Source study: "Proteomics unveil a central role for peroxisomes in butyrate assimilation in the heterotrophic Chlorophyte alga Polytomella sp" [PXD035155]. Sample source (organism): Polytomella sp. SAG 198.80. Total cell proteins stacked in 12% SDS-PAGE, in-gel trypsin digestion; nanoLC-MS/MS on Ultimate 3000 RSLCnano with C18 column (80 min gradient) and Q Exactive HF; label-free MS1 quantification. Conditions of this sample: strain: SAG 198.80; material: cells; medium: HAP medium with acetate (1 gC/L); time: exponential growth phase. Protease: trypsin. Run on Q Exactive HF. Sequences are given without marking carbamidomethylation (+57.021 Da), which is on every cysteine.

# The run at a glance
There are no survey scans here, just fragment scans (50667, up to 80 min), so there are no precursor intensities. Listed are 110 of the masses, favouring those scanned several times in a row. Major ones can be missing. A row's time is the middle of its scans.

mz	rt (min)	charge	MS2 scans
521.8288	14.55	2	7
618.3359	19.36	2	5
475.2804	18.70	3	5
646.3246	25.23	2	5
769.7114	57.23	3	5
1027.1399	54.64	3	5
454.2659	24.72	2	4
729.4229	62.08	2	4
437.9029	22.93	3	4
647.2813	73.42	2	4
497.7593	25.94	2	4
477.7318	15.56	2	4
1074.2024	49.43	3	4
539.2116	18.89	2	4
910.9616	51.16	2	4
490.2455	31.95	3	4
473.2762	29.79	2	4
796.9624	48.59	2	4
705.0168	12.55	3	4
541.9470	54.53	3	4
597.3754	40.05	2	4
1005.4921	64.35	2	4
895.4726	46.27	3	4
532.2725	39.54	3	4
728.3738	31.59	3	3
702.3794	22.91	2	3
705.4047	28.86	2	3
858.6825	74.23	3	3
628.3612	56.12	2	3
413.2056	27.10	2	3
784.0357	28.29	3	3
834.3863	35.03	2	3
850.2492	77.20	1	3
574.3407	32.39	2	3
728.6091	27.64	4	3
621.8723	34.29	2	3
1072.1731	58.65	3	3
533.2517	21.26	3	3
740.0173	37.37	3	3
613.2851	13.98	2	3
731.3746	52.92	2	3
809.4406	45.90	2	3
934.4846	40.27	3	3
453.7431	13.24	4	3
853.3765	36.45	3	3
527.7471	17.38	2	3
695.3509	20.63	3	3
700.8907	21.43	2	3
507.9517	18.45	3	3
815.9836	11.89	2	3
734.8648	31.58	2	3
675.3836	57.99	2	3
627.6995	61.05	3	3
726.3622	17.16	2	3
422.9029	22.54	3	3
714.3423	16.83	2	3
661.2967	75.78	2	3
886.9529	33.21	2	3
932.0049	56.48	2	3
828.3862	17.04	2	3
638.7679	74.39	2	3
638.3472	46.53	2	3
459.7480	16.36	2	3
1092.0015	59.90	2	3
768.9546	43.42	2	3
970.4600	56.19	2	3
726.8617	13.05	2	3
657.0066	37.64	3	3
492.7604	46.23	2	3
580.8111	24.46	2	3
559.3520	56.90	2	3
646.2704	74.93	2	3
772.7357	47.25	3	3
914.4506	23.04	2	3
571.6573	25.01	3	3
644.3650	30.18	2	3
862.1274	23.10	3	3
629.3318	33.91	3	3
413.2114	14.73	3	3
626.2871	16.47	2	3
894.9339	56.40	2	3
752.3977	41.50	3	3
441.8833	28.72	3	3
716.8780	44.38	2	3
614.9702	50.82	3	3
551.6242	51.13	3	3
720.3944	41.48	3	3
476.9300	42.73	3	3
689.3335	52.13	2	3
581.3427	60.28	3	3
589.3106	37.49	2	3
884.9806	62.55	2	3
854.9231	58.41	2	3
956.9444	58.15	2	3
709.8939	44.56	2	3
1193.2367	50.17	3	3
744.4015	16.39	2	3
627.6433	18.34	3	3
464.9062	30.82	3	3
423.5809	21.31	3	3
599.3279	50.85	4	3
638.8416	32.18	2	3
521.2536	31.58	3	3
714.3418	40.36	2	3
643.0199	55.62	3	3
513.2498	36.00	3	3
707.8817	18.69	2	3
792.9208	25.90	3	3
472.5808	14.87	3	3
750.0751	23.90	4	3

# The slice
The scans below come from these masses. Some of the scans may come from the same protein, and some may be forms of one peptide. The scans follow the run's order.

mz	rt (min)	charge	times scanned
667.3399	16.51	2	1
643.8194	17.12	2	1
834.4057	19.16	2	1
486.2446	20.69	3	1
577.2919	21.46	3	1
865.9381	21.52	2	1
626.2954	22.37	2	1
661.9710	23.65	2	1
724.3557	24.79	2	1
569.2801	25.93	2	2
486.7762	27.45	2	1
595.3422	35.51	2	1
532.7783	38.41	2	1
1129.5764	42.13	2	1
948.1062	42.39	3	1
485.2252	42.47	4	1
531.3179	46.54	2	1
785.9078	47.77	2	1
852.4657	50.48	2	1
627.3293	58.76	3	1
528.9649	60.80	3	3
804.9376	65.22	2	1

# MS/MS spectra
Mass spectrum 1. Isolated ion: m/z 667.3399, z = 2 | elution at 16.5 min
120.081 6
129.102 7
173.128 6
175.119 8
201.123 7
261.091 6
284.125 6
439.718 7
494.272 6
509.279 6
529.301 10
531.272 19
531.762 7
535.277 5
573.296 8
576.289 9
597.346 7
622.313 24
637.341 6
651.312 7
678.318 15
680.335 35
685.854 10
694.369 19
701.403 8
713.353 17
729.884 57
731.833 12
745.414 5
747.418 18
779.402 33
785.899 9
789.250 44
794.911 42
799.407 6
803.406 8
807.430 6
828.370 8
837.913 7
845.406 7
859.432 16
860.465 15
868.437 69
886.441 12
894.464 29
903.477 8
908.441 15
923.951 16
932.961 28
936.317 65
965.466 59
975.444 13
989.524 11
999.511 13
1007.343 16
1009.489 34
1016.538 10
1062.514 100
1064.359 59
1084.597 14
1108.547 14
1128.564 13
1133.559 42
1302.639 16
Interpreted peaks: 175.12 is y1, 494.27 is y4, 680.34 is y6, 779.40 is y7, 908.44 is y8, 965.47 is y9, 1062.51 is y10, 531.76 is y10^2+, 1133.56 is y11, 201.12 is b2, 173.13 is a2, 284.13 is internal PGE
Shortlist:
- TVAPGEVGEVGYR | 99%
Source protein: phenylalanine--tRNA ligase (PPAR00522_LOCUS5821, A0A7S0YCZ8, Polytomella parva)

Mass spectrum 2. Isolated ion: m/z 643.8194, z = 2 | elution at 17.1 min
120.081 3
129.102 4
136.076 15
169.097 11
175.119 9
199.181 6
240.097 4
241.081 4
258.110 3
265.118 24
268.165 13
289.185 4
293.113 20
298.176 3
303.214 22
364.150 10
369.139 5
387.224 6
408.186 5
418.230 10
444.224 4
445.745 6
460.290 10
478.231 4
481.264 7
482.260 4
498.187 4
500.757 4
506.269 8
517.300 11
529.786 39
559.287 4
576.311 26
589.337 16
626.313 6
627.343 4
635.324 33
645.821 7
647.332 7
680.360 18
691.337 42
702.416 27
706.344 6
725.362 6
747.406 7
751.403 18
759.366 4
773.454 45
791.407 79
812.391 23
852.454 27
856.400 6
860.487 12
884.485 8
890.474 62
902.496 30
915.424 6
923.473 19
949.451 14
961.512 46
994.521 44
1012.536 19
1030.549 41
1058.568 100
Interpreted peaks: 289.19 is y3, 418.23 is y4, 517.30 is y5, 680.36 is y6, 751.40 is y7, 852.45 is y8, 923.47 is y9, 994.52 is y10, 293.11 is b2, 364.15 is b3, 129.10 is y1-H2O, 265.12 is a2, 136.08 is immonium Y
Shortlist:
- YEAATAYVEAAK | 99%
Source protein: Uncharacterized protein (PPAR00522_LOCUS18841, A0A7S0VHJ8, Polytomella parva)

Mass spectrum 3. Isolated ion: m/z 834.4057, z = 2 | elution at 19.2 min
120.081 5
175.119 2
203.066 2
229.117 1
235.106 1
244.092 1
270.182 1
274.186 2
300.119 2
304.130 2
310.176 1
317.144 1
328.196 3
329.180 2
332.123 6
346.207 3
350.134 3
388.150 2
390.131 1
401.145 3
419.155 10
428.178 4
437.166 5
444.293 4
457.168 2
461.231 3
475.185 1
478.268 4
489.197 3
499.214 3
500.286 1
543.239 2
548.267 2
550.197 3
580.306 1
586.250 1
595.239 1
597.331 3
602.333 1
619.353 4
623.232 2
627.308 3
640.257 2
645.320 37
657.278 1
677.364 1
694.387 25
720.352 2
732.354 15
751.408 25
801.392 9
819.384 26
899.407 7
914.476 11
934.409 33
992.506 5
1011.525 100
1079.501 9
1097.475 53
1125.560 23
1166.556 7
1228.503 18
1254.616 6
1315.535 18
Interpreted peaks: 175.12 is y1, 274.19 is y2, 500.29 is y4, 597.33 is y5, 694.39 is y6, 751.41 is y7, 914.48 is y8, 1011.53 is y9, 1125.56 is y10, 1254.62 is y11, 720.35 is y13^2+, 229.12 is b2, 543.24 is b5, 657.28 is b6, 580.31 is y5-NH3, 677.36 is y6-NH3, 640.26 is b6-NH3, 899.41 is b8-H2O, 244.09 is internal NE
Shortlist:
- LDANENPYGPPPEVR | 99%
Source protein: histidinol-phosphate transaminase (PPAR00522_LOCUS14040, A0A7S0V7D7, Polytomella parva)
Apparently also in the isolation window: DSFSMYDSSPSDQAK/2 at m/z 832.84, with 203.07 is b2, 346.21 is y3, 350.13 is b3, 437.17 is b4, 461.23 is y4, 548.27 is y5, 645.32 is y6, 732.35 is y7, 819.38 is y8, 934.41 is y9, 1097.48 is y10

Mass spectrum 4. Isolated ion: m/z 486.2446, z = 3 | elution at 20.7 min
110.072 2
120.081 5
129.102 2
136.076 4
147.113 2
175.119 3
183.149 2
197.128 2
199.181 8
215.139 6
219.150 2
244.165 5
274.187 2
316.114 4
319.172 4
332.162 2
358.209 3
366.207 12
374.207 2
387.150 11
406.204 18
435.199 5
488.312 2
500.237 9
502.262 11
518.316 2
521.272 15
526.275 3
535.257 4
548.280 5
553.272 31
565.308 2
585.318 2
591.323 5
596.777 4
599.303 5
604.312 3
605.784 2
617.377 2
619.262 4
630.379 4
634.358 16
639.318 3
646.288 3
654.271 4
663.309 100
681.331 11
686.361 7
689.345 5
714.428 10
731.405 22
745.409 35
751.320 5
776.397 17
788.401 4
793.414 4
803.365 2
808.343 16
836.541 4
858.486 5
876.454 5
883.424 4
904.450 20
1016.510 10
Interpreted peaks: 175.12 is y1, 319.17 is y3, 406.20 is y4, 553.27 is y5, 681.33 is y6, 435.20 is b3, 548.28 is b4, 663.31 is b5, 332.16 is b5^2+, 776.40 is b6, 904.45 is b7, 535.26 is y5-H2O, 646.29 is b5-NH3, 876.45 is a7, 120.08 is immonium F, 136.08 is immonium Y
Shortlist:
- YRDIDLQFSGSR | 99%
Source protein: Uncharacterized protein (PPAR00522_LOCUS18841, A0A7S0VHJ8, Polytomella parva)

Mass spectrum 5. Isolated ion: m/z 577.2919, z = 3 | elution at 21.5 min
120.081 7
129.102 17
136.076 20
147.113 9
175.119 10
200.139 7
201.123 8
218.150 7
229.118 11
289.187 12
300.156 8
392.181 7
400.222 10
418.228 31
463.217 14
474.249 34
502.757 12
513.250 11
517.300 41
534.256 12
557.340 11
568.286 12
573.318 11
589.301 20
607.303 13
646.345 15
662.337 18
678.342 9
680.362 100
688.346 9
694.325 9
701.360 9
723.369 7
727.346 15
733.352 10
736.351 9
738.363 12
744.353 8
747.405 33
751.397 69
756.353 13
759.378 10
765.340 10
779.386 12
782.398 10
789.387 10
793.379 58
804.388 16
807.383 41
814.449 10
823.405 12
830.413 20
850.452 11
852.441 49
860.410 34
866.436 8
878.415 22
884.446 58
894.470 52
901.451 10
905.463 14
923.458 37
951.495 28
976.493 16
Against scan 2, the neutral mass is about 443.23 Da heavier. Recurring here: that scan's y3, y4, y5, y6, y7 and y8. Moved by the same mass: scan 2's b2 to 736.35 (b6 here), b3 to 807.38 (b7 here).
Interpreted peaks: 147.11 is y1, 218.15 is y2, 289.19 is y3, 418.23 is y4, 517.30 is y5, 680.36 is y6, 751.40 is y7, 852.44 is y8, 229.12 is b2, 607.30 is b5, 736.35 is b6, 807.38 is b7, 878.42 is b8, 129.10 is y1-H2O, 200.14 is y2-H2O, 400.22 is y4-H2O, 905.46 is y9-H2O, 589.30 is b5-H2O, 789.39 is b7-H2O, 860.41 is b8-H2O, 201.12 is a2, 300.16 is internal VEA, 392.18 is internal YVE, 463.22 is internal AYVE, 136.08 is immonium Y
Shortlist:
- LDSKYEAATAYVEAAK | 99%
Source protein: Uncharacterized protein (PPAR00522_LOCUS18841, A0A7S0VHJ8, Polytomella parva)

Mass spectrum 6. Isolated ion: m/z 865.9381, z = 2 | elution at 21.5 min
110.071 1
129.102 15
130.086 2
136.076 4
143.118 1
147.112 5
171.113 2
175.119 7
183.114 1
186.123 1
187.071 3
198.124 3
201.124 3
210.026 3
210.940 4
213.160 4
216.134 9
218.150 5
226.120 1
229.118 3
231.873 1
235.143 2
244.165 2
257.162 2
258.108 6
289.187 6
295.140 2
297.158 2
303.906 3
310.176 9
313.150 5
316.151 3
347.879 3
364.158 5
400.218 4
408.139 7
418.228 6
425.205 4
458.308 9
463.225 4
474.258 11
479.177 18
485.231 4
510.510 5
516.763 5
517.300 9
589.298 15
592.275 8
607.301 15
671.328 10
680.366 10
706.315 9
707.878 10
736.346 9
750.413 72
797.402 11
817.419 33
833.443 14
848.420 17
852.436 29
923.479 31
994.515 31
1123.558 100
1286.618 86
Interpreted peaks: 147.11 is y1, 218.15 is y2, 289.19 is y3, 418.23 is y4, 517.30 is y5, 680.37 is y6, 852.44 is y8, 923.48 is y9, 994.52 is y10, 1123.56 is y11, 1286.62 is y12, 707.88 is y13^2+, 229.12 is b2, 316.15 is b3, 607.30 is b5, 736.35 is b6, 129.10 is y1-H2O, 130.09 is y1-NH3, 400.22 is y4-H2O, 589.30 is b5-H2O, 516.76 is b10-H2O^2+, 201.12 is a2, 198.12 is internal SK-H2O, 216.13 is internal SK, 136.08 is immonium Y
Shortlist:
- LDSKYEAATAYVEAAK via the M+1 peak | 99%
Source protein: Uncharacterized protein (PPAR00522_LOCUS18841, A0A7S0VHJ8, Polytomella parva)

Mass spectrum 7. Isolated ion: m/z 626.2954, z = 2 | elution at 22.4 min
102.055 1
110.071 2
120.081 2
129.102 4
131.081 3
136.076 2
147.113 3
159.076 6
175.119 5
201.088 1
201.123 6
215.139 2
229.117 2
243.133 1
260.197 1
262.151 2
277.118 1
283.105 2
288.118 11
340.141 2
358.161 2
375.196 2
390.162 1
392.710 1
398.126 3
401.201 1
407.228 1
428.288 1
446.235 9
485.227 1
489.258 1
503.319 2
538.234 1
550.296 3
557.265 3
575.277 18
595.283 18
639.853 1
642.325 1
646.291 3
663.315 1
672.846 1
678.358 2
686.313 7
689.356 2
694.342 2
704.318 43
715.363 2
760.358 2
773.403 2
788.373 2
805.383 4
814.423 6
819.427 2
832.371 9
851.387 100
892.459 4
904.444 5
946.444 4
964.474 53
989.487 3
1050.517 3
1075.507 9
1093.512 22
Interpreted peaks: 175.12 is y1, 375.20 is y3, 446.24 is y4, 575.28 is y5, 704.32 is y6, 851.39 is y7, 964.47 is y8, 1093.51 is y9, 159.08 is b2, 288.12 is b3, 401.20 is b4, 557.27 is y5-H2O, 686.31 is y6-H2O, 1075.51 is y9-H2O, 131.08 is a2, 201.09 is internal AE, 215.14 is internal EL-CO, 243.13 is internal EL, 277.12 is internal FE, 102.06 is immonium E, 120.08 is immonium F
Shortlist:
- SAELFEEAAER | 99%
Source protein: Uncharacterized protein (PPAR00522_LOCUS18841, A0A7S0VHJ8, Polytomella parva)

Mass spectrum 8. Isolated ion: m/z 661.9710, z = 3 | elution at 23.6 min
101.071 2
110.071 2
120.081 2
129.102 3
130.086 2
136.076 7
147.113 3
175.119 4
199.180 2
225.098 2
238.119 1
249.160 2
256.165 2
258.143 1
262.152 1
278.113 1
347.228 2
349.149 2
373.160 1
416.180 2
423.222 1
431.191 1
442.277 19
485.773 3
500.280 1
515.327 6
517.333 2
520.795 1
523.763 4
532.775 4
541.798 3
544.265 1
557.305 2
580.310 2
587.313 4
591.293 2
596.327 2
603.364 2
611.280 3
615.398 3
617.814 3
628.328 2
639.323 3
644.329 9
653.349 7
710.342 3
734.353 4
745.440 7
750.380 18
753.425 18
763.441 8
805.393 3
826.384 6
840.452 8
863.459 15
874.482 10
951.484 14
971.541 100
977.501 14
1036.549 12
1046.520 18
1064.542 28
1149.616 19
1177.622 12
Interpreted peaks: none
Shortlist: no confident match

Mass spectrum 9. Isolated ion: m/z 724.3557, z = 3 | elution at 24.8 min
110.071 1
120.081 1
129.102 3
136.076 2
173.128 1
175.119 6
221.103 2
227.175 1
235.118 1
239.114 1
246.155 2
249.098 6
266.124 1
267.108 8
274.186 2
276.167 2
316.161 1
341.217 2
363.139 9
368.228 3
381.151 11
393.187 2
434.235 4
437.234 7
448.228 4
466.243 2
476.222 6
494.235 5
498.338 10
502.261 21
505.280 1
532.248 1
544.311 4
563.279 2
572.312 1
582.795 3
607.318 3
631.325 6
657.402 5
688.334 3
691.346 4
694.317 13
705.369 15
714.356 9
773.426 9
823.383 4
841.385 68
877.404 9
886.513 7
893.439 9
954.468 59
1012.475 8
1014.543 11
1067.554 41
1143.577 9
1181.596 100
Interpreted peaks: 175.12 is y1, 276.17 is y2, 502.26 is y4, 877.40 is y7, 110.07 is immonium H, 120.08 is immonium F, 136.08 is immonium Y
Shortlist:
- KALQDM[Oxidation]PFPHIYPDPETR | 45%
- something unlisted | 55%
Source protein: histidinol-phosphate transaminase (PPAR00522_LOCUS14040, A0A7S0V7D7, Polytomella parva), if the peptide is right

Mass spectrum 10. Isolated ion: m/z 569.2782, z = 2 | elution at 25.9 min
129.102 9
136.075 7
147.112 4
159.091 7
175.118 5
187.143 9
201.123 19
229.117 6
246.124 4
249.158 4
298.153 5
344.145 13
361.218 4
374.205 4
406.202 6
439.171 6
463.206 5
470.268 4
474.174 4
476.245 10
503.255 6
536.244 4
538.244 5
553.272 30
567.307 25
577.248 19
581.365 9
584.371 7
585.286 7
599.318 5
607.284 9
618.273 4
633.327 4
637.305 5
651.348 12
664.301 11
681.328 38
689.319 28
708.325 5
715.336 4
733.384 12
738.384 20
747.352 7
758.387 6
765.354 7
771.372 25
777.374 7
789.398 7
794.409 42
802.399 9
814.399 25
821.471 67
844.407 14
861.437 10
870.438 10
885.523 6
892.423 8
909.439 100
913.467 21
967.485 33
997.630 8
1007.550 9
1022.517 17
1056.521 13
Against scan 4, the neutral mass is about 319.17 Da lighter. Recurring here: scan 4's y1, y4, y5 and y6. Moved by the same mass: that scan's b5 to 344.15 (b3 here), b7 to 585.29 (b5 here).
Interpreted peaks: 175.12 is y1, 406.20 is y4, 553.27 is y5, 681.33 is y6, 794.41 is y7, 909.44 is y8, 1022.52 is y9, 229.12 is b2, 344.15 is b3, 585.29 is b5, 536.24 is y5-NH3, 664.30 is y6-NH3, 503.26 is y9-NH3^2+, 201.12 is a2, 476.25 is internal LQFS
Shortlist:
- DIDLQFSGSR | 99%
Source protein: Uncharacterized protein (PPAR00522_LOCUS18841, A0A7S0VHJ8, Polytomella parva)

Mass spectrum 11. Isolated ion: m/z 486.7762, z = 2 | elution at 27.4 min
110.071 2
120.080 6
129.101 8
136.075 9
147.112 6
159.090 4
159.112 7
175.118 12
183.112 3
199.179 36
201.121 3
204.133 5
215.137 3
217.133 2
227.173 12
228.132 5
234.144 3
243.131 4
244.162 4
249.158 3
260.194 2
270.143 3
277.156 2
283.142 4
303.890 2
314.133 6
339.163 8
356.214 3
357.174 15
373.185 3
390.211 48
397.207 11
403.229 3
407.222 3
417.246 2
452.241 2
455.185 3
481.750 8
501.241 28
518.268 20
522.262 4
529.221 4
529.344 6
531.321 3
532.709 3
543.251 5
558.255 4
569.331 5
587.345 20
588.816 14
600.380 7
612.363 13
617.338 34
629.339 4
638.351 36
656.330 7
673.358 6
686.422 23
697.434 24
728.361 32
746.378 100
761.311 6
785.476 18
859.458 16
Interpreted peaks: 147.11 is y1, 204.13 is y2, 390.21 is y3, 518.27 is y4, 617.34 is y5, 746.38 is y6, 859.46 is y7, 227.17 is b2, 356.21 is b3, 129.10 is y1-H2O, 373.19 is y3-NH3, 501.24 is y4-NH3, 728.36 is y6-H2O, 199.18 is a2, 215.14 is internal IE-CO, 228.13 is internal VQ, 243.13 is internal IE, 339.16 is internal EVQ-H2O, 357.17 is internal EVQ, 543.25 is internal EVQW, 159.09 is immonium W
Shortlist:
- LIEVQWGK | 99%
Source protein: Eukaryotic translation initiation factor 3 subunit E N-terminal domain-containing protein (PPAR00522_LOCUS4385, A0A7S0YBW3, Polytomella parva)

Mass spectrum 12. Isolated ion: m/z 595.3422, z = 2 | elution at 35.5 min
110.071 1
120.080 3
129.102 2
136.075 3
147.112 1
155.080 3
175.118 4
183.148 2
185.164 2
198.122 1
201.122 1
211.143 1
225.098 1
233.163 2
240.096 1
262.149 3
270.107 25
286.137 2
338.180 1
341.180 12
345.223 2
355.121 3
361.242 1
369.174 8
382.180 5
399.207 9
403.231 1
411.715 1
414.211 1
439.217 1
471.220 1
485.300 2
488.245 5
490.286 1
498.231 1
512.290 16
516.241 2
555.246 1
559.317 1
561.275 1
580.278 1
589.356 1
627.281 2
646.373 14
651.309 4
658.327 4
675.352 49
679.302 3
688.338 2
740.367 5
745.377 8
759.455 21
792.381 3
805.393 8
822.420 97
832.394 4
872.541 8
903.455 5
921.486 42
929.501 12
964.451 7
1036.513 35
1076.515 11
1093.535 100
Interpreted peaks: 147.11 is y1, 361.24 is y3, 490.29 is y4, 589.36 is y5, 646.37 is y6, 759.46 is y7, 872.54 is y8, 485.30 is y9^2+, 129.10 is y1-H2O, 136.08 is immonium Y
Shortlist:
- YGPLLGVETLK | 90%
Source protein: Peroxisomal membrane protein PEX16 (PPAR00522_LOCUS1541, A0A7S0YA19, Polytomella parva)

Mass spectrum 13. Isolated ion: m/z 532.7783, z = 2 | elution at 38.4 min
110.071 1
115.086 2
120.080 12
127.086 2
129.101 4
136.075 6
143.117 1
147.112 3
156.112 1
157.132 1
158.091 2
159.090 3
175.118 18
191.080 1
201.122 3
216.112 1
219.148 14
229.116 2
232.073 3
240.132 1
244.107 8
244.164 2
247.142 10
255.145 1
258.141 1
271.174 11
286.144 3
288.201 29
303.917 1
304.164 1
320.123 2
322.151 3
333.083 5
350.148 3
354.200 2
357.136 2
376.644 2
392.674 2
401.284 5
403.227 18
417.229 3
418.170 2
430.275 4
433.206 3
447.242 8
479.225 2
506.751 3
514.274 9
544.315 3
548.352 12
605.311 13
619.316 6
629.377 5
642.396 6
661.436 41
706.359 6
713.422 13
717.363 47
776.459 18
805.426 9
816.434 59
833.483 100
Interpreted peaks: 175.12 is y1, 288.20 is y2, 401.28 is y3, 548.35 is y4, 661.44 is y5, 776.46 is y6, 833.48 is y7, 232.07 is b2, 158.09 is y1-NH3, 271.17 is y2-NH3, 201.12 is internal DL-CO, 229.12 is internal DL, 333.08 is internal CGD, 433.21 is internal GDLF, 120.08 is immonium F
Shortlist:
- ACGDLFLLR | 99%
Source protein: UTP--glucose-1-phosphate uridylyltransferase (PPAR00522_LOCUS8569, A0A7S0UYF8, Polytomella parva)

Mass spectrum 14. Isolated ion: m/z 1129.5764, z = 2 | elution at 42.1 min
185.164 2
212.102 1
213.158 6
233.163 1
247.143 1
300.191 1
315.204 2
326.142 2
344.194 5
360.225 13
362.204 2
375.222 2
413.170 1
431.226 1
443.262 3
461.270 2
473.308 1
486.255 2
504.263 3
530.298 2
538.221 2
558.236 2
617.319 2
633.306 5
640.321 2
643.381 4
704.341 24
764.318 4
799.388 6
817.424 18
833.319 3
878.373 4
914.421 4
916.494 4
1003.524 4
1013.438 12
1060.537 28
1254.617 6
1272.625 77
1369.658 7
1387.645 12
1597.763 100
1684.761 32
Interpreted peaks: 375.22 is y3, 504.26 is y4, 633.31 is y5, 704.34 is y6, 817.42 is y7, 916.49 is y8, 1003.52 is y9, 1060.54 is y10, 1272.63 is y12, 1597.76 is y15, 799.39 is y15^2+, 213.16 is b2, 360.23 is b3, 473.31 is b4, 486.26 is y4-H2O, 1254.62 is y12-H2O, 643.38 is b6-H2O, 185.16 is a2, 212.10 is internal PN, 247.14 is internal VF, 300.19 is internal SVI, 326.14 is internal PNN, 344.19 is internal FLT-H2O, 362.20 is internal FLT, 461.27 is internal VFLT, 538.22 is internal PNNPD
Shortlist:
- IVFLTSPNNPDGSVIAEEDLK | 99%
Source protein: histidinol-phosphate transaminase (PPAR00522_LOCUS14040, A0A7S0V7D7, Polytomella parva)

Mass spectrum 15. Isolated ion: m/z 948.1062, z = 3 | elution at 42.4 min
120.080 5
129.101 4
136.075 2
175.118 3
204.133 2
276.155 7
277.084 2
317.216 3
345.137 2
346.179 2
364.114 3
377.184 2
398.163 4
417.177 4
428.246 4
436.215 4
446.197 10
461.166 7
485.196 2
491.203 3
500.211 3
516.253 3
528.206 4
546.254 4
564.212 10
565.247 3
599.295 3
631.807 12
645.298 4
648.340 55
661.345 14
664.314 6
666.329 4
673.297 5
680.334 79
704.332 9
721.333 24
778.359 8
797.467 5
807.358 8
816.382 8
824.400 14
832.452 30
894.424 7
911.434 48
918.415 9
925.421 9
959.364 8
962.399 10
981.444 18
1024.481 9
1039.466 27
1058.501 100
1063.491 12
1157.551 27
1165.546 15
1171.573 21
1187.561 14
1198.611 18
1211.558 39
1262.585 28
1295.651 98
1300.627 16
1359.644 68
Interpreted peaks: 204.13 is y2, 317.22 is y3, 661.35 is y6, 824.40 is y7, 911.43 is y8, 1058.50 is y9, 1171.57 is y10, 1300.63 is y11, 816.38 is y14^2+, 1211.56 is b10, 129.10 is y1-H2O, 428.25 is y4-NH3, 894.42 is y8-NH3, 807.36 is y14-H2O^2+, 704.33 is b6-NH3, 345.14 is internal SEQ, 364.11 is internal SM[Oxidation]E, 398.16 is internal FSY, 446.20 is internal PAYN, 461.17 is internal EPSM[Oxidation], 485.20 is internal FSYS, 120.08 is immonium F, 136.08 is immonium Y
Shortlist:
- FKPAYNPYTEPSM[Oxidation]EIFSYSEQLGK | 90%
Source protein: phenylalanine--tRNA ligase (PPAR00522_LOCUS5821, A0A7S0YCZ8, Polytomella parva)

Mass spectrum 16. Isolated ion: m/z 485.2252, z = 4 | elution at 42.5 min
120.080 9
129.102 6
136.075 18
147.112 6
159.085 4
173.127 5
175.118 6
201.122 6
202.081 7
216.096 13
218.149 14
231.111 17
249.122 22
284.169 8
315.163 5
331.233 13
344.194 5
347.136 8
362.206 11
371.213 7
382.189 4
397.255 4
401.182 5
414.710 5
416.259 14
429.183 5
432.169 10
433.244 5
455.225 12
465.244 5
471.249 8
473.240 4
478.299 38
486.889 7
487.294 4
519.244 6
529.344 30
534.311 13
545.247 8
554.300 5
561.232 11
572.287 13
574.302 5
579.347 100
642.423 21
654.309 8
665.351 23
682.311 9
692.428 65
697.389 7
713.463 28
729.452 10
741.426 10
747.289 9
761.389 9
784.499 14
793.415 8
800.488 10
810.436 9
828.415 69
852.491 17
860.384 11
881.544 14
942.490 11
Interpreted peaks: 147.11 is y1, 284.17 is y2, 397.26 is y3, 534.31 is y4, 665.35 is y5, 828.42 is y6, 414.71 is y6^2+, 471.25 is y7^2+, 572.29 is y9^2+, 216.10 is b2, 347.14 is b3, 561.23 is b5, 129.10 is y1-H2O, 382.19 is internal MHL, 432.17 is internal YMH, 519.24 is internal MHLH, 545.25 is internal IYMH, 136.08 is immonium Y
Shortlist:
- TNMVDYASDIYMHLHK | 99%
Source protein: Eukaryotic translation initiation factor 3 subunit E N-terminal domain-containing protein (PPAR00522_LOCUS4385, A0A7S0YBW3, Polytomella parva)
Apparently also in the isolation window: SNIVGTPAALLLQR/3 at m/z 484.95, with 175.12 is y1, 202.08 is b2, 315.16 is b3, 416.26 is y3, 529.34 is y4, 642.42 is y5, 713.46 is y6, 784.50 is y7

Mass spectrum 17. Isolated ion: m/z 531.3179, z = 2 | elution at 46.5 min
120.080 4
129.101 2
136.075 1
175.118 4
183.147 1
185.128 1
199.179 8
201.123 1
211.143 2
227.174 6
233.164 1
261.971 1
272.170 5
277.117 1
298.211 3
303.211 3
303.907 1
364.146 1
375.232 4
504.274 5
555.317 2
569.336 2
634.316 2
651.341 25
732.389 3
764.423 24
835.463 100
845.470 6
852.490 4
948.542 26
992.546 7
Interpreted peaks: 175.12 is y1, 375.23 is y3, 504.27 is y4, 651.34 is y5, 764.42 is y6, 835.46 is y7, 948.54 is y8, 227.17 is b2, 298.21 is b3, 634.32 is y5-NH3, 199.18 is a2, 185.13 is internal LA, 201.12 is internal SI, 277.12 is internal FE, 364.15 is internal FES, 120.08 is immonium F
Shortlist:
- ILALFESIR | 99%
Source protein: Peroxisomal membrane protein PEX16 (PPAR00522_LOCUS1541, A0A7S0YA19, Polytomella parva)

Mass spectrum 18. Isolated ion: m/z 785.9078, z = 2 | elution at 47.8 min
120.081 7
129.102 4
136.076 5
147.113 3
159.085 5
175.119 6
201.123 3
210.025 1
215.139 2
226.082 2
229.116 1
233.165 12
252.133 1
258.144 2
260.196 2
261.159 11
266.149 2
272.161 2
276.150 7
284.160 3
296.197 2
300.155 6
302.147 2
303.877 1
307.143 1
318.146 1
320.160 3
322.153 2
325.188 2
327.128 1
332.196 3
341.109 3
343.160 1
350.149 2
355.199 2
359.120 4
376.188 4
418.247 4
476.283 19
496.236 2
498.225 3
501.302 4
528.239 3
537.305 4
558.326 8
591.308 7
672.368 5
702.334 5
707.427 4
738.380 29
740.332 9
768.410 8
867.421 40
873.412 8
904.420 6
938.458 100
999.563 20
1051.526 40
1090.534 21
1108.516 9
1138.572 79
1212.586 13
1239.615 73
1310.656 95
Interpreted peaks: 175.12 is y1, 476.28 is y4, 591.31 is y5, 738.38 is y6, 867.42 is y7, 938.46 is y8, 1138.57 is y10, 1239.62 is y11, 1310.66 is y12, 261.16 is b2, 332.20 is b3, 233.17 is a2, 201.12 is internal SL, 215.14 is internal IT, 272.16 is internal SLA, 302.15 is internal FAT-H2O, 320.16 is internal FAT, 120.08 is immonium F
Shortlist:
- IFATSLAEFDSITR | 99%
Source protein: Uncharacterized protein (PPAR00522_LOCUS18841, A0A7S0VHJ8, Polytomella parva)

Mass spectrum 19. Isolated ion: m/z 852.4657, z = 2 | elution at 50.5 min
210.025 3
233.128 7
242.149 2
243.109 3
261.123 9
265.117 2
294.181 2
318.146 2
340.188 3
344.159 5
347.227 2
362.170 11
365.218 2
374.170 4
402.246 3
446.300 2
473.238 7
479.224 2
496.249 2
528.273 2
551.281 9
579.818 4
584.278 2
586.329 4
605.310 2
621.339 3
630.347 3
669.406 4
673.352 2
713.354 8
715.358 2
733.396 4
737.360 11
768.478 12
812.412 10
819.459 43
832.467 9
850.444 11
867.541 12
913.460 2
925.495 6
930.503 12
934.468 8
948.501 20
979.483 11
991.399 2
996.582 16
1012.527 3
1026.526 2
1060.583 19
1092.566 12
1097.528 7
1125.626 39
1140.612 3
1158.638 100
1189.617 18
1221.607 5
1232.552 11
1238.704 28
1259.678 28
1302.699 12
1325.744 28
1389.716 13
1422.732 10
Interpreted peaks: 347.23 is y3, 446.30 is y4, 819.46 is y7, 948.50 is y8, 1158.64 is y10, 579.82 is y10^2+, 1259.68 is y11, 630.35 is y11^2+, 1422.73 is y12, 930.50 is y8-H2O, 1140.61 is y10-H2O, 621.34 is y11-H2O^2+, 528.27 is b5-H2O, 340.19 is internal PIE, 344.16 is internal PYT-H2O, 362.17 is internal PYT, 374.17 is internal EPF, 473.24 is internal PFEV, 673.35 is internal PFEVLS
Shortlist:
- LAPYTPIEPFEVLSK | 99%
Source protein: histidinol-phosphate transaminase (PPAR00522_LOCUS14040, A0A7S0V7D7, Polytomella parva)
Apparently also in the isolation window: AGNASLEEVVM[Oxidation]AINLR/2 at m/z 851.94, with 243.11 is b3, 402.25 is y3, 733.40 is y6, 832.47 is y7, 1060.58 is y9, 1189.62 is y10, 1302.70 is y11

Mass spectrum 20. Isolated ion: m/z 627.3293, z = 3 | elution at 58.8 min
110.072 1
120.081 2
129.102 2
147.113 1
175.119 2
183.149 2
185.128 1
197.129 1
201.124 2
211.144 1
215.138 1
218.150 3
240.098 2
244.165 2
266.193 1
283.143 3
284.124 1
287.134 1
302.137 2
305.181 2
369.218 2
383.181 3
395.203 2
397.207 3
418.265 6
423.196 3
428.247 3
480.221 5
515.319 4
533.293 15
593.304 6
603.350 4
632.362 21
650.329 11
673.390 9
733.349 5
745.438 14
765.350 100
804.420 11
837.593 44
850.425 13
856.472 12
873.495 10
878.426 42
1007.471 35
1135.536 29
Interpreted peaks: 147.11 is y1, 218.15 is y2, 418.27 is y4, 533.29 is y5, 632.36 is y6, 745.44 is y7, 873.50 is y8, 423.20 is b4, 480.22 is b5, 650.33 is b7, 765.35 is b8, 383.18 is b8^2+, 878.43 is b9, 1007.47 is b10, 1135.54 is b11, 129.10 is y1-H2O, 201.12 is y2-NH3, 856.47 is y8-NH3, 428.25 is y8-H2O^2+, 395.20 is a4, 185.13 is internal IA, 284.12 is internal VDS-H2O, 302.14 is internal VDS, 110.07 is immonium H
Shortlist:
- DGLHGGLDIEQLVDSIAK | 98%
Source protein: Uncharacterized protein (PPAR00522_LOCUS10624, A0A7S0UWX3, Polytomella parva)

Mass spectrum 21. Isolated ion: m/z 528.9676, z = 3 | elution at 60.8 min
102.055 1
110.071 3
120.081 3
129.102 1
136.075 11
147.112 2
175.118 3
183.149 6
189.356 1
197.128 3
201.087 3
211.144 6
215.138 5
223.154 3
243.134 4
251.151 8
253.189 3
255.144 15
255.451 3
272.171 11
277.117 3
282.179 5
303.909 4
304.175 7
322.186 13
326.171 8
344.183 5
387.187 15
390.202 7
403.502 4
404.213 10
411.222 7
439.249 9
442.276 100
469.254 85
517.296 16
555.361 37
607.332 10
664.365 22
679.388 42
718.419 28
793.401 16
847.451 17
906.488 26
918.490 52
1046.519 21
Interpreted peaks: 147.11 is y1, 404.21 is y3, 517.30 is y4, 664.37 is y5, 793.40 is y6, 906.49 is y7, 251.15 is b2, 322.19 is b3, 469.25 is b4, 679.39 is b6, 129.10 is y1-H2O, 387.19 is y3-NH3, 304.18 is b3-H2O, 223.15 is a2, 183.15 is internal PL-CO, 211.14 is internal PL, 215.14 is internal LE-CO, 243.13 is internal LE, 277.12 is internal EF, 390.20 is internal LEF, 102.06 is immonium E, 110.07 is immonium H, 120.08 is immonium F
Shortlist:
- HLAFPLLEFLQEK | 99%
Source protein: Eukaryotic translation initiation factor 3 subunit E N-terminal domain-containing protein (PPAR00522_LOCUS4385, A0A7S0YBW3, Polytomella parva)

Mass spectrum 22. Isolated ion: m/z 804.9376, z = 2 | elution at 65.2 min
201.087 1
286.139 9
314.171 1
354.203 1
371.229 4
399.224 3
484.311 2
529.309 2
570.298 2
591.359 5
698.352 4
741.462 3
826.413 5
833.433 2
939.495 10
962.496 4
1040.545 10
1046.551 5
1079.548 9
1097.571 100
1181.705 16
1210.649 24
Interpreted peaks: 570.30 is y4, 698.35 is y5, 826.41 is y6, 939.50 is y7, 1040.55 is y8, 1097.57 is y9, 1210.65 is y10, 286.14 is b3, 399.22 is b4, 1079.55 is y9-H2O, 371.23 is a4
Shortlist:
- LGDLIGTLQQFFTR | 99%
Source protein: phenylalanine--tRNA ligase (PPAR00522_LOCUS5821, A0A7S0YCZ8, Polytomella parva)

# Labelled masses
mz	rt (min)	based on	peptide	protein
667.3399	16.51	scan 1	TVAPGEVGEVGYR	phenylalanine--tRNA ligase (A0A7S0YCZ8)
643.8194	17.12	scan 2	YEAATAYVEAAK	Uncharacterized protein (A0A7S0VHJ8)
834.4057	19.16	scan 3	LDANENPYGPPPEVR	histidinol-phosphate transaminase (A0A7S0V7D7)
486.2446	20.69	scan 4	YRDIDLQFSGSR	Uncharacterized protein (A0A7S0VHJ8)
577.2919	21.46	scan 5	LDSKYEAATAYVEAAK	Uncharacterized protein (A0A7S0VHJ8)
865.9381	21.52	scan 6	LDSKYEAATAYVEAAK via the M+1 peak	Uncharacterized protein (A0A7S0VHJ8)
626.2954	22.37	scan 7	SAELFEEAAER	Uncharacterized protein (A0A7S0VHJ8)
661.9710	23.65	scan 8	unassigned	-
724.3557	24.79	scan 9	KALQDM[Oxidation]PFPHIYPDPETR (only a guess)	histidinol-phosphate transaminase (A0A7S0V7D7), if the peptide is right
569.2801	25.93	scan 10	DIDLQFSGSR	Uncharacterized protein (A0A7S0VHJ8)
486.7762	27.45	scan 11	LIEVQWGK	Eukaryotic translation initiation factor 3 subunit E N-terminal domain-containing protein (A0A7S0YBW3)
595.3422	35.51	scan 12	YGPLLGVETLK	Peroxisomal membrane protein PEX16 (A0A7S0YA19)
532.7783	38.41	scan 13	ACGDLFLLR	UTP--glucose-1-phosphate uridylyltransferase (A0A7S0UYF8)
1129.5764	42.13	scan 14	IVFLTSPNNPDGSVIAEEDLK	histidinol-phosphate transaminase (A0A7S0V7D7)
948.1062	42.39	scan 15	FKPAYNPYTEPSM[Oxidation]EIFSYSEQLGK	phenylalanine--tRNA ligase (A0A7S0YCZ8)
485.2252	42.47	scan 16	TNMVDYASDIYMHLHK	Eukaryotic translation initiation factor 3 subunit E N-terminal domain-containing protein (A0A7S0YBW3)
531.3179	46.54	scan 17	ILALFESIR	Peroxisomal membrane protein PEX16 (A0A7S0YA19)
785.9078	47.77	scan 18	IFATSLAEFDSITR	Uncharacterized protein (A0A7S0VHJ8)
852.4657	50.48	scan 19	LAPYTPIEPFEVLSK	histidinol-phosphate transaminase (A0A7S0V7D7)
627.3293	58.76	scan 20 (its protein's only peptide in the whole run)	DGLHGGLDIEQLVDSIAK	Uncharacterized protein (A0A7S0UWX3) (rests on one peptide)
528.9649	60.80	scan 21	HLAFPLLEFLQEK	Eukaryotic translation initiation factor 3 subunit E N-terminal domain-containing protein (A0A7S0YBW3)
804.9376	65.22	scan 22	LGDLIGTLQQFFTR	phenylalanine--tRNA ligase (A0A7S0YCZ8)

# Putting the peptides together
- Scans 1, 15 and 22: 3 peptides of phenylalanine--tRNA ligase (PPAR00522_LOCUS5821, A0A7S0YCZ8, Polytomella parva). These scans cover residues 93-105, 381-394 and 402-425 of its 494 residues.
- Scans 2, 4, 5, 6, 7, 10 and 18: 6 peptides of Uncharacterized protein (PPAR00522_LOCUS18841, A0A7S0VHJ8, Polytomella parva). These scans cover residues 68-83, 173-183, 221-232 and 251-264 of its 299 residues.
- Scans 3, 14 and 19: 3 peptides of histidinol-phosphate transaminase (PPAR00522_LOCUS14040, A0A7S0V7D7, Polytomella parva). These scans cover residues 58-72, 84-98 and 205-225 of its 413 residues. Scan 9 may belong here too.
- Scans 11, 16 and 21: 3 peptides of Eukaryotic translation initiation factor 3 subunit E N-terminal domain-containing protein (PPAR00522_LOCUS4385, A0A7S0YBW3, Polytomella parva). These scans cover residues 19-31, 50-65 and 165-172 of its 186 residues.
- Scans 12 and 17: 2 peptides of Peroxisomal membrane protein PEX16 (PPAR00522_LOCUS1541, A0A7S0YA19, Polytomella parva). These scans cover residues 99-109 and 428-436 of its 473 residues.